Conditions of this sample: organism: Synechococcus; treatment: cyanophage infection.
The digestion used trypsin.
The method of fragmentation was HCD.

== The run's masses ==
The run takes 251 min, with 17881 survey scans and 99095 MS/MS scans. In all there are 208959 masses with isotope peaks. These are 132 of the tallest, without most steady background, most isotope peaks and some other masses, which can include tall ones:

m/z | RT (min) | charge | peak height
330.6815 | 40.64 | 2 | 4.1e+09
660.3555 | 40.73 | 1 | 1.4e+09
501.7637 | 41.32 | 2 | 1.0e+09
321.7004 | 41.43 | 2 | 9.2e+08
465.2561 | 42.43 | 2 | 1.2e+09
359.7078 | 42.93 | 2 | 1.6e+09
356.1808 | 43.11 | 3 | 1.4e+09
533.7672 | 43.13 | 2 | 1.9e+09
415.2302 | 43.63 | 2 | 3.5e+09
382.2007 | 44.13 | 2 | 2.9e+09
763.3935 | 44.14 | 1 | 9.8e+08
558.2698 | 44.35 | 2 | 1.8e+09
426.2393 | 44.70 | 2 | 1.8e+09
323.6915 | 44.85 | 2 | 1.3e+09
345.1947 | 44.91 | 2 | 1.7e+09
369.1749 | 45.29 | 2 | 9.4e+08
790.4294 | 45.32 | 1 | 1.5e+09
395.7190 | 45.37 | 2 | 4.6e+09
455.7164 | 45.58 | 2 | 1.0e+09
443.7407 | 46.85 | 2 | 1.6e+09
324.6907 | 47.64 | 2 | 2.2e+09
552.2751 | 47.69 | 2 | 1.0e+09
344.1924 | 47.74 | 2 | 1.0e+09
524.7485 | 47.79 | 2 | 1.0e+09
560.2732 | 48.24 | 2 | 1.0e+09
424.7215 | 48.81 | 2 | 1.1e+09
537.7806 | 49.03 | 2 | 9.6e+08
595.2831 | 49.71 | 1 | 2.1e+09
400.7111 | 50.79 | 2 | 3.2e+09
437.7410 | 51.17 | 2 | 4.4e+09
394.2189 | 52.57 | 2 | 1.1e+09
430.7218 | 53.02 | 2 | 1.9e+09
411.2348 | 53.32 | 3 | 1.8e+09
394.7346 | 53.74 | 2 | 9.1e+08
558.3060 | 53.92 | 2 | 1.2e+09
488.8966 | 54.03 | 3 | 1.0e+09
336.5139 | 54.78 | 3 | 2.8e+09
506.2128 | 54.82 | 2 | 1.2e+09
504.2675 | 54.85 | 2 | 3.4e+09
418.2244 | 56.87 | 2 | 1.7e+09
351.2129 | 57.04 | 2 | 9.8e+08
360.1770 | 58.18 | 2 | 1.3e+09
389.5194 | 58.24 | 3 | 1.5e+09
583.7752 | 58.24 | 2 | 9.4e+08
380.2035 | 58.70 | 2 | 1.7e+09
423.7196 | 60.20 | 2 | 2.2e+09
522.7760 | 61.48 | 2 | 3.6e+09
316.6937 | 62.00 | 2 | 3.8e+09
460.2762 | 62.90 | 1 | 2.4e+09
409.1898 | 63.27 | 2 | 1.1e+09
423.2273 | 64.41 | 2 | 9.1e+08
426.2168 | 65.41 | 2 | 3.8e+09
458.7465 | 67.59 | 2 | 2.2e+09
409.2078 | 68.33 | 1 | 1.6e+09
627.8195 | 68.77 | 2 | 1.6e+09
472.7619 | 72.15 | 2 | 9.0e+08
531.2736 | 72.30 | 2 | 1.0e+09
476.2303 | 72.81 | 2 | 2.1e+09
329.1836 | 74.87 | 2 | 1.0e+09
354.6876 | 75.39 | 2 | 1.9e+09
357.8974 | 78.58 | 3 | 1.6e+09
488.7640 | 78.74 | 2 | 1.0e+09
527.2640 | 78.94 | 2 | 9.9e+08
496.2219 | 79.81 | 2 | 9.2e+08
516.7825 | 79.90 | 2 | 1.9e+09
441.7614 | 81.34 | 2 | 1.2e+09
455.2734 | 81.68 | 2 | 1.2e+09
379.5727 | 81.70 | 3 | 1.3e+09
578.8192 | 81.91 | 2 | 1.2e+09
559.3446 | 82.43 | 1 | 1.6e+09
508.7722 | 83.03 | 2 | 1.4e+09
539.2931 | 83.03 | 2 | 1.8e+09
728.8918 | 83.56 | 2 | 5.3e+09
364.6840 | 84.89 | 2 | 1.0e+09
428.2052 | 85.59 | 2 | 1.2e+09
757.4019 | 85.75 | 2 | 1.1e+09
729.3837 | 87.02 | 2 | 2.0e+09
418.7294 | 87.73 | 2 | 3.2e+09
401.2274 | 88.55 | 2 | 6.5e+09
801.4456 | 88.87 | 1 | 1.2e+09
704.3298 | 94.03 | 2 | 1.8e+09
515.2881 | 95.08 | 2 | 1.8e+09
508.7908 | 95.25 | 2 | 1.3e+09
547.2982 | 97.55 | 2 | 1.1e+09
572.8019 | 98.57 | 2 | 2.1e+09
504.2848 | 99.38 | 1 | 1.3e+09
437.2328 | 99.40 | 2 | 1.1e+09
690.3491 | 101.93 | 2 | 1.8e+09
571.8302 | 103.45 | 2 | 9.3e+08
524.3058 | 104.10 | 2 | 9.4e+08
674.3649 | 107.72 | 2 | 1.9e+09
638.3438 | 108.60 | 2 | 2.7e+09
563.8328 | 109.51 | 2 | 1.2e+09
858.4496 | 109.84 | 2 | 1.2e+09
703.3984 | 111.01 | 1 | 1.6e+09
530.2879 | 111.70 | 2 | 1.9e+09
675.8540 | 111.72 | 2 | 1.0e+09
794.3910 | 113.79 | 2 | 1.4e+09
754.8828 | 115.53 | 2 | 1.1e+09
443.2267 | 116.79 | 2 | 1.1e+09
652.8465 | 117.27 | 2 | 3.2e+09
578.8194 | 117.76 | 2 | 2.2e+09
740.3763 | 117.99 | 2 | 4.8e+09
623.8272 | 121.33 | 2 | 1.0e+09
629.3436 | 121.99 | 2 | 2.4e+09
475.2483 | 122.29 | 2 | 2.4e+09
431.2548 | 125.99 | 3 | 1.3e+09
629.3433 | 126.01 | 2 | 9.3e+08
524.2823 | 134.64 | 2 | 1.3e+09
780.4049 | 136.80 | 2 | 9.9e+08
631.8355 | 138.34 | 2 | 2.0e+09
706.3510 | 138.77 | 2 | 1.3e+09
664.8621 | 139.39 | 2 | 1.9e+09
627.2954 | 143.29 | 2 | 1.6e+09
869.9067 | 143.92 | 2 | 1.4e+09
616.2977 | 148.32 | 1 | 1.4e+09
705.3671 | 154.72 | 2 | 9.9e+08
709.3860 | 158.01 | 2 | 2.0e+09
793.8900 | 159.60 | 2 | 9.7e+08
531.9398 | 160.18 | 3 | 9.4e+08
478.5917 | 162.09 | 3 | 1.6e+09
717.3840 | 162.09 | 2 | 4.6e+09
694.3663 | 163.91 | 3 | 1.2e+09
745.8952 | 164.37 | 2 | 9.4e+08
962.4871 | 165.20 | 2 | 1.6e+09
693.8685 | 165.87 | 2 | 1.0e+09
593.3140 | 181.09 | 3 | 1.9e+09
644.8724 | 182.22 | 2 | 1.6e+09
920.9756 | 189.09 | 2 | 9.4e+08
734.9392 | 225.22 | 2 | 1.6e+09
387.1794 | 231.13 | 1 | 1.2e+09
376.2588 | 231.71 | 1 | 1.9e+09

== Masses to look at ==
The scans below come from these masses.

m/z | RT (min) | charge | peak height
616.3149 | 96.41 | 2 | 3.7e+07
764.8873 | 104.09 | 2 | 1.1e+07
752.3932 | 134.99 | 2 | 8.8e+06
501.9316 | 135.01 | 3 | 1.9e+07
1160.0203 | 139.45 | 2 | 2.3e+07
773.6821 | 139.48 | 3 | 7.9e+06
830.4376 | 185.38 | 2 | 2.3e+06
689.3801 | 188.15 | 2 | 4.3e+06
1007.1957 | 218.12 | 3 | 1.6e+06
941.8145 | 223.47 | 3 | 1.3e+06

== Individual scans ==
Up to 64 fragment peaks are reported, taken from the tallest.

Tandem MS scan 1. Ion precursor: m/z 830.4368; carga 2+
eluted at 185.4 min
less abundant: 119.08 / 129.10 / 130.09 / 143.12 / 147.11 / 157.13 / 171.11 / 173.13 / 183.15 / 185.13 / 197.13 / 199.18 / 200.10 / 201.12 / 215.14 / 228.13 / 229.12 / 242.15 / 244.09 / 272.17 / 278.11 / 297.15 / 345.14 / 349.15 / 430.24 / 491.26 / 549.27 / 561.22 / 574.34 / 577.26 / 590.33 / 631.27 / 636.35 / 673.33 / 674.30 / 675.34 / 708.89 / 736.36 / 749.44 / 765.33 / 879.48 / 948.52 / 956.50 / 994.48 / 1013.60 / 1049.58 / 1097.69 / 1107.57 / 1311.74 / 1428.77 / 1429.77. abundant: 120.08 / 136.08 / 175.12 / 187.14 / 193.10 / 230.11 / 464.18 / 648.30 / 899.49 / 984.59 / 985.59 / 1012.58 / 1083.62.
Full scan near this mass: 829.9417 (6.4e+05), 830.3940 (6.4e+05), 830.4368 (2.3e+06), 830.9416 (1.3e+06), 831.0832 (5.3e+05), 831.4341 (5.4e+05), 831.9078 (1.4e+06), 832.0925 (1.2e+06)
Marked peaks: y(1) +R = 175.12, y(5) = 574.34, y(8) +PLD = 899.49, y(9) +L = 1012.58, y(10) +A = 1083.62, y(12) +DI = 1311.74, b(2) +(cam)-YG = 278.11, b(3) +A = 349.15, b(4) +D = 464.18, b(5) +I = 577.26, b(6) +A = 648.30, a(1) = 193.10, a(5) = 549.27, internal-GAD = 244.09, imm(Y) = 136.08
Putative peptide: (cam)-YGADIALPLDQLSAR
Probability: 70%

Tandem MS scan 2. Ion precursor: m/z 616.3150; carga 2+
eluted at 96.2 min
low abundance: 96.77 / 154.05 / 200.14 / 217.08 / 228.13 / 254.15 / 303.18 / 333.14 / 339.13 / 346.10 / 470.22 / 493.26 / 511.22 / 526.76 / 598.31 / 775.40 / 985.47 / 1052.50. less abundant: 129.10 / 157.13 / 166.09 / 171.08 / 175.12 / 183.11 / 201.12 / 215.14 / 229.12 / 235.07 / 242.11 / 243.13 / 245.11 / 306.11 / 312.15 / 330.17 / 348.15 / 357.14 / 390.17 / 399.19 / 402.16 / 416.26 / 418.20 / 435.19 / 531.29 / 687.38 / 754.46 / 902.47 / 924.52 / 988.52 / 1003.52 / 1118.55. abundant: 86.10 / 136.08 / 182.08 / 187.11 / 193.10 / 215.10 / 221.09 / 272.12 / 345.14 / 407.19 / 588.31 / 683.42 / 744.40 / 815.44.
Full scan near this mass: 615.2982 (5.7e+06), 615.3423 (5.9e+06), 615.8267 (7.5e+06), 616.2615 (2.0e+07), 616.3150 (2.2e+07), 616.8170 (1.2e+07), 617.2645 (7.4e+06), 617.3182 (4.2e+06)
Marked peaks: y(1) +R = 175.12, y(3) +QD = 418.20, y(4) +L = 531.29, y(5) +G = 588.31, y(6) +V = 687.38, y(7) +G = 744.40, y(8) +A = 815.44, y(9) +S = 902.47, y(10) +T = 1003.52, y(11) +D = 1118.55, b(2) +LD = 229.12, b(3) +T = 330.17, y(10)-H2O²⁺ = 493.26, b(3)-H2O = 312.15, b(4)-H2O = 399.19, b(5)-H2O = 470.22, a(2) = 201.12, internal-AGV = 228.13, imm(L/I) = 86.10
Putative peptide: LDTSAGVGLQDR
Probability: 99%

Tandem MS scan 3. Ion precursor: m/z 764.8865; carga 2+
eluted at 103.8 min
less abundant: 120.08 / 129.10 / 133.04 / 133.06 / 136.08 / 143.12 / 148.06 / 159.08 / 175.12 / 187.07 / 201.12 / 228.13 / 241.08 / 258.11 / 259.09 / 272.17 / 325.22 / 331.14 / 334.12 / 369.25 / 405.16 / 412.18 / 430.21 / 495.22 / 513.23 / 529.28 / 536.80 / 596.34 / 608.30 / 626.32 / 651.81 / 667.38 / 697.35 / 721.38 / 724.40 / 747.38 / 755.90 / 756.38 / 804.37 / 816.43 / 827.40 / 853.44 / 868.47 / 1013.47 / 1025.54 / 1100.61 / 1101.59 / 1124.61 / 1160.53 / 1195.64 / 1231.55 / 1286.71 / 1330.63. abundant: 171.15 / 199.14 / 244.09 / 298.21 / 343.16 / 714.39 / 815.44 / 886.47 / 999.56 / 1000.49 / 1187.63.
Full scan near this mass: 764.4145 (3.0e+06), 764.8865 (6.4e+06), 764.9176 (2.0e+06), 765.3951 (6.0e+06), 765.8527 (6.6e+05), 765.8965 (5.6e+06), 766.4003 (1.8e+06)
Marked peaks: y(1) +E = 148.06, y(3) +GE = 334.12, y(4) +A = 405.16, y(8) = 804.37, y(10) +PV = 1000.49, y(11) +C(cam) = 1160.53, y(12) +A = 1231.55, y(13) +V = 1330.63, b(2) +VV = 199.14, b(3) +V = 298.21, b(4) +A = 369.25, b(5) +C(cam) = 529.28, b(10) = 1025.54, b(11) +V = 1124.61, b(12) +A = 1195.64, y(2)-H2O = 259.09, a(2) = 171.15, precursor-NH3²⁺ = 756.38, internal-VAG = 228.13, internal-AGE = 258.11, internal-PVK = 325.22, internal-VAC(cam) = 331.14, internal-GDVA = 343.16, internal-VVAC(cam) = 430.21, internal-PVKGDV = 596.34, imm(C(cam)) = 133.04
Putative peptide: VVVAC(cam)PVKGDVAGEE
Probability: 99%

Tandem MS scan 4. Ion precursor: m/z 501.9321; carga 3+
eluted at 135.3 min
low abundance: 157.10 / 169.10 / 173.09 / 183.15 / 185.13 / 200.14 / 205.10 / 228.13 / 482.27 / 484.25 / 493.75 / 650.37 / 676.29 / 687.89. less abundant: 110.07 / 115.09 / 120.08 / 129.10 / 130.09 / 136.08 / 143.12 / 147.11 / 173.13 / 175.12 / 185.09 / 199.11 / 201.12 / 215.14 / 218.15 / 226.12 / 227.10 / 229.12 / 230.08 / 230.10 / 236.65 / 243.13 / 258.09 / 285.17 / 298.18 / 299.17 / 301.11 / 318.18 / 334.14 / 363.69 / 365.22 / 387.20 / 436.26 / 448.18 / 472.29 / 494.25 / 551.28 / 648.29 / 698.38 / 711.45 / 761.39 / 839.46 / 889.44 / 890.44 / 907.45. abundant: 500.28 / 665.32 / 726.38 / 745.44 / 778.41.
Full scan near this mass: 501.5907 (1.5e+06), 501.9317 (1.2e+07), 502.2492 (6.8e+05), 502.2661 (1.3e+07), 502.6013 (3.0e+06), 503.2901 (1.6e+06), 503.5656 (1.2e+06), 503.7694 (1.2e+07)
Marked peaks: y(1) +K = 147.11, y(2) +A = 218.15, y(3) +F = 365.22, y(4) +A = 436.26, y(5) +D = 551.28, y(6) +N = 665.32, y(7) +L = 778.41, y(8) +E = 907.45, b(3) +TRE = 387.20, b(4) +L = 500.28, b(5)²⁺ +P = 299.17, b(6) +E = 726.38, b(6)²⁺ = 363.69, b(7) +L = 839.46, y(1)-H2O = 129.10, y(1)-NH3 = 130.09, y(2)-H2O = 200.14, y(2)-NH3 = 201.12, y(6)-NH3 = 648.29, y(7)-NH3 = 761.39, y(8)-H2O = 889.44, y(9)-H2O²⁺ = 493.75, y(9)-NH3²⁺ = 494.25, b(4)-H2O = 482.27, a(4) = 472.29, a(6) = 698.38, internal-PE-CO = 199.11, internal-EL-CO = 215.14, internal-PE = 227.10, internal-LN = 228.13, internal-ND = 230.08, internal-EL = 243.13, internal-NDA = 301.11, internal-DAF = 334.14, internal-NDAF = 448.18, imm(F) = 120.08
Putative peptide: TRELPELNDAFAK
Probability: 99%

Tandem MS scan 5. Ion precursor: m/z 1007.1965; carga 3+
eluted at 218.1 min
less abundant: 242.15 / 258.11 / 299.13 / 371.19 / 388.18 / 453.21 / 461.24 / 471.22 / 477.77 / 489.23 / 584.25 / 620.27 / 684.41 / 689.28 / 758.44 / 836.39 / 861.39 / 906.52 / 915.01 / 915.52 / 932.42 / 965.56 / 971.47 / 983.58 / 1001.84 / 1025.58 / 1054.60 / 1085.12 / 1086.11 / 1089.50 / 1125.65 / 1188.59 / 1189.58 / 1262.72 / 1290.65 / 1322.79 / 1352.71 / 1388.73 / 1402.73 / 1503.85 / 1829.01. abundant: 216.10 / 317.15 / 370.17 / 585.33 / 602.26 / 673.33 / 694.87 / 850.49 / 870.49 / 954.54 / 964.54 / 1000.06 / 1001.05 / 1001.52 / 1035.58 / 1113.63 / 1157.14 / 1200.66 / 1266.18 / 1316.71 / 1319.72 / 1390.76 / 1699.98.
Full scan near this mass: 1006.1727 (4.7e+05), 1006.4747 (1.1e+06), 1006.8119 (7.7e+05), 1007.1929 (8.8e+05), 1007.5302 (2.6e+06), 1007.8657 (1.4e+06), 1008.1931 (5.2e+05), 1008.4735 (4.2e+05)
Marked peaks: y(5) = 585.33, y(6) +V = 684.41, y(7) +W = 870.49, y(8) +L = 983.58, y(9) +A = 1054.60, y(10) +A = 1125.65, y(11) +H = 1262.72, y(12) +G = 1319.72, y(13) +A = 1390.76, y(14) +I = 1503.85, y(16) +PV = 1699.98, y(16)²⁺ = 850.49, y(17) +E = 1829.01, y(17)²⁺ = 915.01, y(18)²⁺ +V = 964.54, y(19)²⁺ +A = 1000.06, y(20)²⁺ +A = 1035.58, y(21)²⁺ +V = 1085.12, y(22)²⁺ +G = 1113.63, y(23)²⁺ +S = 1157.14, y(24)²⁺ +S = 1200.66, y(25)²⁺ +M = 1266.18, y(26)²⁺ +T = 1316.71, y(28)²⁺ +TA = 1402.73, b(2) +SQ = 216.10, b(3) +T = 317.15, b(4) +A = 388.18, b(5) +T = 489.23, b(6) +M = 620.27, y(8)-H2O = 965.56, b(3)-H2O = 299.13, b(4)-H2O = 370.17, b(5)-H2O = 471.22, b(6)-H2O = 602.26, b(7)-H2O = 689.28, b(10)-H2O = 932.42, precursor-NH3³⁺ = 1001.52, internal-VAA = 242.15, internal-AAVE = 371.19
Putative peptide: SQTATMSSGVAAVEPVIAGHAALWVPLAER
Probability: 99%

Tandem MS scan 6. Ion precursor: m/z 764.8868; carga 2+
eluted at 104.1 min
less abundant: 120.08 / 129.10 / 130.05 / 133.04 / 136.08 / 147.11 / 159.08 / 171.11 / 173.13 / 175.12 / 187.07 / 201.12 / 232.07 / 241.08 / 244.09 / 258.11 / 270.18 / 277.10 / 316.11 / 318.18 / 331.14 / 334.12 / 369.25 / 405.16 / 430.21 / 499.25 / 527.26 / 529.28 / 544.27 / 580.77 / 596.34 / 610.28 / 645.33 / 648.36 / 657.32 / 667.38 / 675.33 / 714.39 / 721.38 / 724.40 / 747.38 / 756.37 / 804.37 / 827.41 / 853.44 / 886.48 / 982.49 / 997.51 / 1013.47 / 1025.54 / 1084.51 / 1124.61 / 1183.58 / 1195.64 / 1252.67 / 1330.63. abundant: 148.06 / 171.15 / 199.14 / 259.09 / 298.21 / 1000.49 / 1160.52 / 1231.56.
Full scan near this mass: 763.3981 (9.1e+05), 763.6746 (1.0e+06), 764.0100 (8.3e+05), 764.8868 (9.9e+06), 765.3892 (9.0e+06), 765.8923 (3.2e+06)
The same precursor as scan 3 and at about the same time. Recurring here: that scan's y(1), y(3), y(4), y(8), y(10), y(11), y(12) and y(13).
Marked peaks: y(1) +E = 148.06, y(2) +E = 277.10, y(3) +G = 334.12, y(4) +A = 405.16, y(8) = 804.37, y(10) +PV = 1000.49, y(11) +C(cam) = 1160.52, y(11)²⁺ = 580.77, y(12) +A = 1231.56, y(13) +V = 1330.63, b(2) +VV = 199.14, b(3) +V = 298.21, b(4) +A = 369.25, b(5) +C(cam) = 529.28, b(10) = 1025.54, b(11) +V = 1124.61, b(12) +A = 1195.64, b(13) +G = 1252.67, y(1)-H2O = 130.05, y(2)-H2O = 259.09, y(3)-H2O = 316.11, y(10)-H2O = 982.49, a(2) = 171.15, precursor-NH3²⁺ = 756.37, internal-GE-CO = 159.08, internal-VA = 171.11, internal-GE = 187.07, internal-AC(cam) = 232.07, internal-AGE = 258.11, internal-VVA = 270.18, internal-VAC(cam) = 331.14, internal-VVAC(cam) = 430.21, internal-PVKGDV = 596.34, imm(C(cam)) = 133.04
Putative peptide: VVVAC(cam)PVKGDVAGEE
Probability: 99%

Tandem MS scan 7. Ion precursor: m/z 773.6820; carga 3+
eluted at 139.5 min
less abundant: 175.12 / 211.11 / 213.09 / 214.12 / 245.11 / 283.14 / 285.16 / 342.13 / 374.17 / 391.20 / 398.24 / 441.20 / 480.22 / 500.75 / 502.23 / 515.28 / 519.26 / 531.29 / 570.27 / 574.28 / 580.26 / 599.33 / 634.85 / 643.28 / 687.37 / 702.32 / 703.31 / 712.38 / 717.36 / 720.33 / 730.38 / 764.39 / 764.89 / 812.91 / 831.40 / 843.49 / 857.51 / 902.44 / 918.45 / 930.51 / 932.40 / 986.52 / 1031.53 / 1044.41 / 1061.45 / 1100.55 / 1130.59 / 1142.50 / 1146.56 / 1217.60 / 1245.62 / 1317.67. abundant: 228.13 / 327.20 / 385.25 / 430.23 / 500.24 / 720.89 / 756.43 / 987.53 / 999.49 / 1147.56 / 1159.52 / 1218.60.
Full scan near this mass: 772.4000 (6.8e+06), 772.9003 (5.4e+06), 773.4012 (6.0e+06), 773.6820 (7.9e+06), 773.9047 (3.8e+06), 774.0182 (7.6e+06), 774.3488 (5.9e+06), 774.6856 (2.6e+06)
Marked peaks: y(4) = 430.23, y(6) +WT = 717.36, y(7) +N = 831.40, y(8) +A = 902.44, y(9) +P = 999.49, y(9)²⁺ = 500.24, y(10) +C(cam) = 1159.52, y(10)²⁺ = 580.26, b(3) +QYV = 391.20, b(4) +Q = 519.26, b(6) +SN = 720.33, b(8) +PD = 932.40, b(9) +E = 1061.45, b(3)-NH3 = 374.17, b(4)-NH3 = 502.23, b(6)-H2O = 702.32, b(6)-NH3 = 703.31, b(9)-NH3 = 1044.41, b(10)-H2O = 1142.50, internal-PAN = 283.14, internal-PDE = 342.13, internal-PDEV = 441.20, internal-PANWT = 570.27
Putative peptide: QYVQSNPDEVC(cam)PANWTPGEK
Probability: 95%

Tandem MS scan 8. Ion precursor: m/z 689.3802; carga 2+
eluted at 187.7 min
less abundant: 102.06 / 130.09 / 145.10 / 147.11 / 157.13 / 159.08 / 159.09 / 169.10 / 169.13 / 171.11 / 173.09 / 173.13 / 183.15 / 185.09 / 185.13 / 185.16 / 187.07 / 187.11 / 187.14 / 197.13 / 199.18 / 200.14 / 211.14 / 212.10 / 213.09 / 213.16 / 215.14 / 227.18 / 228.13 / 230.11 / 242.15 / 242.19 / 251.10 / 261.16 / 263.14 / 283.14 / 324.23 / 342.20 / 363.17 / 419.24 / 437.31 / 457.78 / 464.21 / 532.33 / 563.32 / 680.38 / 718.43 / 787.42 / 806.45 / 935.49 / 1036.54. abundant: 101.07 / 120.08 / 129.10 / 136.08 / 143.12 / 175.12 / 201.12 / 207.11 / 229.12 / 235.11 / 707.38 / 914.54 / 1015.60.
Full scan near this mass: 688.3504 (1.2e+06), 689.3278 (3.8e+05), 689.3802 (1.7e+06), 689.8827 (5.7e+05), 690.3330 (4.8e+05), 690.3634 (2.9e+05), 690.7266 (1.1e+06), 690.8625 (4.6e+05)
Marked peaks: y(2) +PF = 263.14, y(3) +R = 419.24, y(4) +L = 532.33, y(6) +SV = 718.43, y(8) +PV = 914.54, y(8)²⁺ = 457.78, y(9) +T = 1015.60, b(2) +SF = 235.11, b(3) +Q = 363.17, b(4) +T = 464.21, y(10)-H2O²⁺ = 563.32, a(2) = 207.11, precursor-H2O²⁺ = 680.38, imm(Q) = 101.07, imm(F) = 120.08
Putative peptide: SFQTPVSVLRPF
Probability: 99%

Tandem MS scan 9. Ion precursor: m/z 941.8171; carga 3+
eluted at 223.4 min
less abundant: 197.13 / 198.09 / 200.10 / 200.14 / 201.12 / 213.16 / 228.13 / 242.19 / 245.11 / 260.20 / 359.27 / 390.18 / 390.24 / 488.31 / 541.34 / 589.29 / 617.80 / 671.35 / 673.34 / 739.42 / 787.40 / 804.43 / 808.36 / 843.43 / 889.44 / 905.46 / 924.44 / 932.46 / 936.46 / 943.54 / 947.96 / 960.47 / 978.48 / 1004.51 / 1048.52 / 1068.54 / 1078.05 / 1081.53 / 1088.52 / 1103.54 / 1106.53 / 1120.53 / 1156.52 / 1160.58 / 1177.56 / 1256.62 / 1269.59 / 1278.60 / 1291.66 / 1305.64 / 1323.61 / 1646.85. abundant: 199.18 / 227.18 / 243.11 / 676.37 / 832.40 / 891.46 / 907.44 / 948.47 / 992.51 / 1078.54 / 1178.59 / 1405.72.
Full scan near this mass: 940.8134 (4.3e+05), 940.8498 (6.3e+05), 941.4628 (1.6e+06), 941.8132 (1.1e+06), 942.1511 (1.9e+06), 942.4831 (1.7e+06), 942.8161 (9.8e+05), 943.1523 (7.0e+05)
Marked peaks: y(2) +LK = 260.20, y(3) +V = 359.27, y(4) +E = 488.31, y(6) +GM = 676.37, y(7) +Q = 804.43, y(8) +S = 891.46, y(9) +T = 992.51, y(10) +W = 1178.59, y(11) +L = 1291.66, y(12) +N = 1405.72, y(15) +GAL = 1646.85, b(2) +IL = 227.18, b(3) +Y = 390.24, b(7) = 808.36, b(8) +V = 907.44, b(9) +A = 978.48, b(10) +Q = 1106.53, b(11) +A = 1177.56, b(13) +GA = 1305.64, y(2)-H2O = 242.19, y(7)-NH3 = 787.40, y(10)-H2O = 1160.58, b(8)-H2O = 889.44, b(9)-H2O = 960.47, b(10)-H2O = 1088.52, a(2) = 199.18, a(10) = 1078.54, internal-AQ = 200.10, internal-LN-CO = 200.14, internal-VL = 213.16, internal-LN = 228.13
Putative peptide: ILYSTDDVAQAGALNLWTSQGMEVLK
Probability: 99%

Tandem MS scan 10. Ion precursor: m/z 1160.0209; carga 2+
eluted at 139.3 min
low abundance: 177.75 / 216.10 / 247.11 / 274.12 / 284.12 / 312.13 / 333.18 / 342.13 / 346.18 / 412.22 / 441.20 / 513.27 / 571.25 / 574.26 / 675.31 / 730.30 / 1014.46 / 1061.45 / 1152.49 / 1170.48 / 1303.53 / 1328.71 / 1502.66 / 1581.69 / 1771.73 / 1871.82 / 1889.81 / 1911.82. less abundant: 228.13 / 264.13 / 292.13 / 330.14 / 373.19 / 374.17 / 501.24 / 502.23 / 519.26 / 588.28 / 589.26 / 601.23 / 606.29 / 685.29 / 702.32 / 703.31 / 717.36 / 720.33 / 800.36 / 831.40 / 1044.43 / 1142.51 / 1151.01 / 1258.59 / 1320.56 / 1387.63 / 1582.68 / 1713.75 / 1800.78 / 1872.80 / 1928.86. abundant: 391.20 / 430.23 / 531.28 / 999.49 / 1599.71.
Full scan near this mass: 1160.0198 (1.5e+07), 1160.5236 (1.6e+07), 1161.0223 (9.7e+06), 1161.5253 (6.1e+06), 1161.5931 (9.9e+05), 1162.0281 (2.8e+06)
The same neutral mass as scan 7, at another charge and at about the same time. Shared peaks include that scan's b(3), b(4), b(6), b(9), y(4), y(6), y(7) and y(9).
Marked peaks: y(3) +GEK = 333.18, y(4) +P = 430.23, y(5) +T = 531.28, y(6) +W = 717.36, y(7) +N = 831.40, y(9) +PA = 999.49, y(11) +VC(cam) = 1258.59, y(12) +E = 1387.63, y(13) +D = 1502.66, y(14) +P = 1599.71, y(14)²⁺ = 800.36, y(15) +N = 1713.75, y(16) +S = 1800.78, y(17) +Q = 1928.86, y(18)²⁺ +V = 1014.46, b(2) +QY = 292.13, b(3) +V = 391.20, b(4) +Q = 519.26, b(5) +S = 606.29, b(6) +N = 720.33, b(9) +PDE = 1061.45, b(11) +VC(cam) = 1320.56, b(16) = 1889.81, y(4)-H2O = 412.22, y(5)-H2O = 513.27, y(10)-H2O²⁺ = 571.25, y(14)-H2O = 1581.69, y(14)-NH3 = 1582.68, y(17)-NH3 = 1911.82, b(2)-H2O = 274.12, b(3)-H2O = 373.19, b(3)-NH3 = 374.17, b(4)-H2O = 501.24, b(4)-NH3 = 502.23, b(5)-H2O = 588.28, b(5)-NH3 = 589.26, b(6)-H2O = 702.32, b(6)-NH3 = 703.31, b(9)-NH3 = 1044.43, b(10)-H2O = 1142.51, b(11)-NH3 = 1303.53, b(15)-NH3 = 1771.73, a(2) = 264.13, precursor-H2O²⁺ = 1151.01, internal-QS = 216.10, internal-VQ = 228.13, internal-PGE = 284.12, internal-QSN-H2O = 312.13, internal-QSN = 330.14, internal-PDE = 342.13, internal-PDEV = 441.20, internal-PDEVC(cam) = 601.23
Putative peptide: QYVQSNPDEVC(cam)PANWTPGEK
Probability: 99%

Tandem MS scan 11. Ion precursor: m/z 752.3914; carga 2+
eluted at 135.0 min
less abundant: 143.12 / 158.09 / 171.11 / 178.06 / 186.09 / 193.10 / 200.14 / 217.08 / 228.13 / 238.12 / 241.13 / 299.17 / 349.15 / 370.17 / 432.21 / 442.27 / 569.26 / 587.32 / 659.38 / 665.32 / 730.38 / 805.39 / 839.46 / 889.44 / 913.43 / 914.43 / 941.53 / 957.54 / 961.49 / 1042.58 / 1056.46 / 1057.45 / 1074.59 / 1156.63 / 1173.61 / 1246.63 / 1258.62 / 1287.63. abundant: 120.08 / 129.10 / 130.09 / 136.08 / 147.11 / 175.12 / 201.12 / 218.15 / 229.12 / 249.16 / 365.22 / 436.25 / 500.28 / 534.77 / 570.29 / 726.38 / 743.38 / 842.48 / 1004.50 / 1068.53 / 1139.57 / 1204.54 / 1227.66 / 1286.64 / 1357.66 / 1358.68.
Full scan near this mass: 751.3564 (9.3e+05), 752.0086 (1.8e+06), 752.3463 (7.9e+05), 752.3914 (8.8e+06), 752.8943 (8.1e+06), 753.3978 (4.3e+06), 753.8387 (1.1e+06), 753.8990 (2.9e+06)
The same neutral mass as scan 4, at another charge and at about the same time. Shared peaks include scan 4's b(4), b(6), b(7), y(1), y(2), y(3), y(4) and y(6).
Marked peaks: y(1) +K = 147.11, y(2) +A = 218.15, y(3) +F = 365.22, y(4) +A = 436.25, y(6) +ND = 665.32, y(9) +PEL = 1004.50, y(11) +EL = 1246.63, b(4) = 500.28, b(6) +PE = 726.38, b(7) +L = 839.46, b(9) +ND = 1068.53, b(9)²⁺ = 534.77, b(10) +A = 1139.57, b(10)²⁺ = 570.29, b(11) +F = 1286.64, b(12) +A = 1357.66, y(1)-H2O = 129.10, y(1)-NH3 = 130.09, y(2)-H2O = 200.14, y(2)-NH3 = 201.12, y(8)-H2O = 889.44, b(2)-NH3 = 241.13, b(3)-NH3 = 370.17, precursor-H2O²⁺ = 743.38, internal-LN = 228.13, internal-PELND = 569.26, imm(F) = 120.08
Putative peptide: TRELPELNDAFAK
Probability: 99%

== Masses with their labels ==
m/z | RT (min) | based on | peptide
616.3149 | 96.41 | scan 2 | LDTSAGVGLQDR
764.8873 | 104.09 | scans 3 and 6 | VVVAC(cam)PVKGDVAGEE
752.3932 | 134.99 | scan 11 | TRELPELNDAFAK
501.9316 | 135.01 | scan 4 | TRELPELNDAFAK
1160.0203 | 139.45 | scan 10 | QYVQSNPDEVC(cam)PANWTPGEK
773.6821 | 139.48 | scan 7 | QYVQSNPDEVC(cam)PANWTPGEK
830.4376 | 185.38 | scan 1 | (cam)-YGADIALPLDQLSAR (uncertain)
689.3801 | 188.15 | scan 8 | SFQTPVSVLRPF
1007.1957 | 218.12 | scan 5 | SQTATMSSGVAAVEPVIAGHAALWVPLAER
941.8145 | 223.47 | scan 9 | ILYSTDDVAQAGALNLWTSQGMEVLK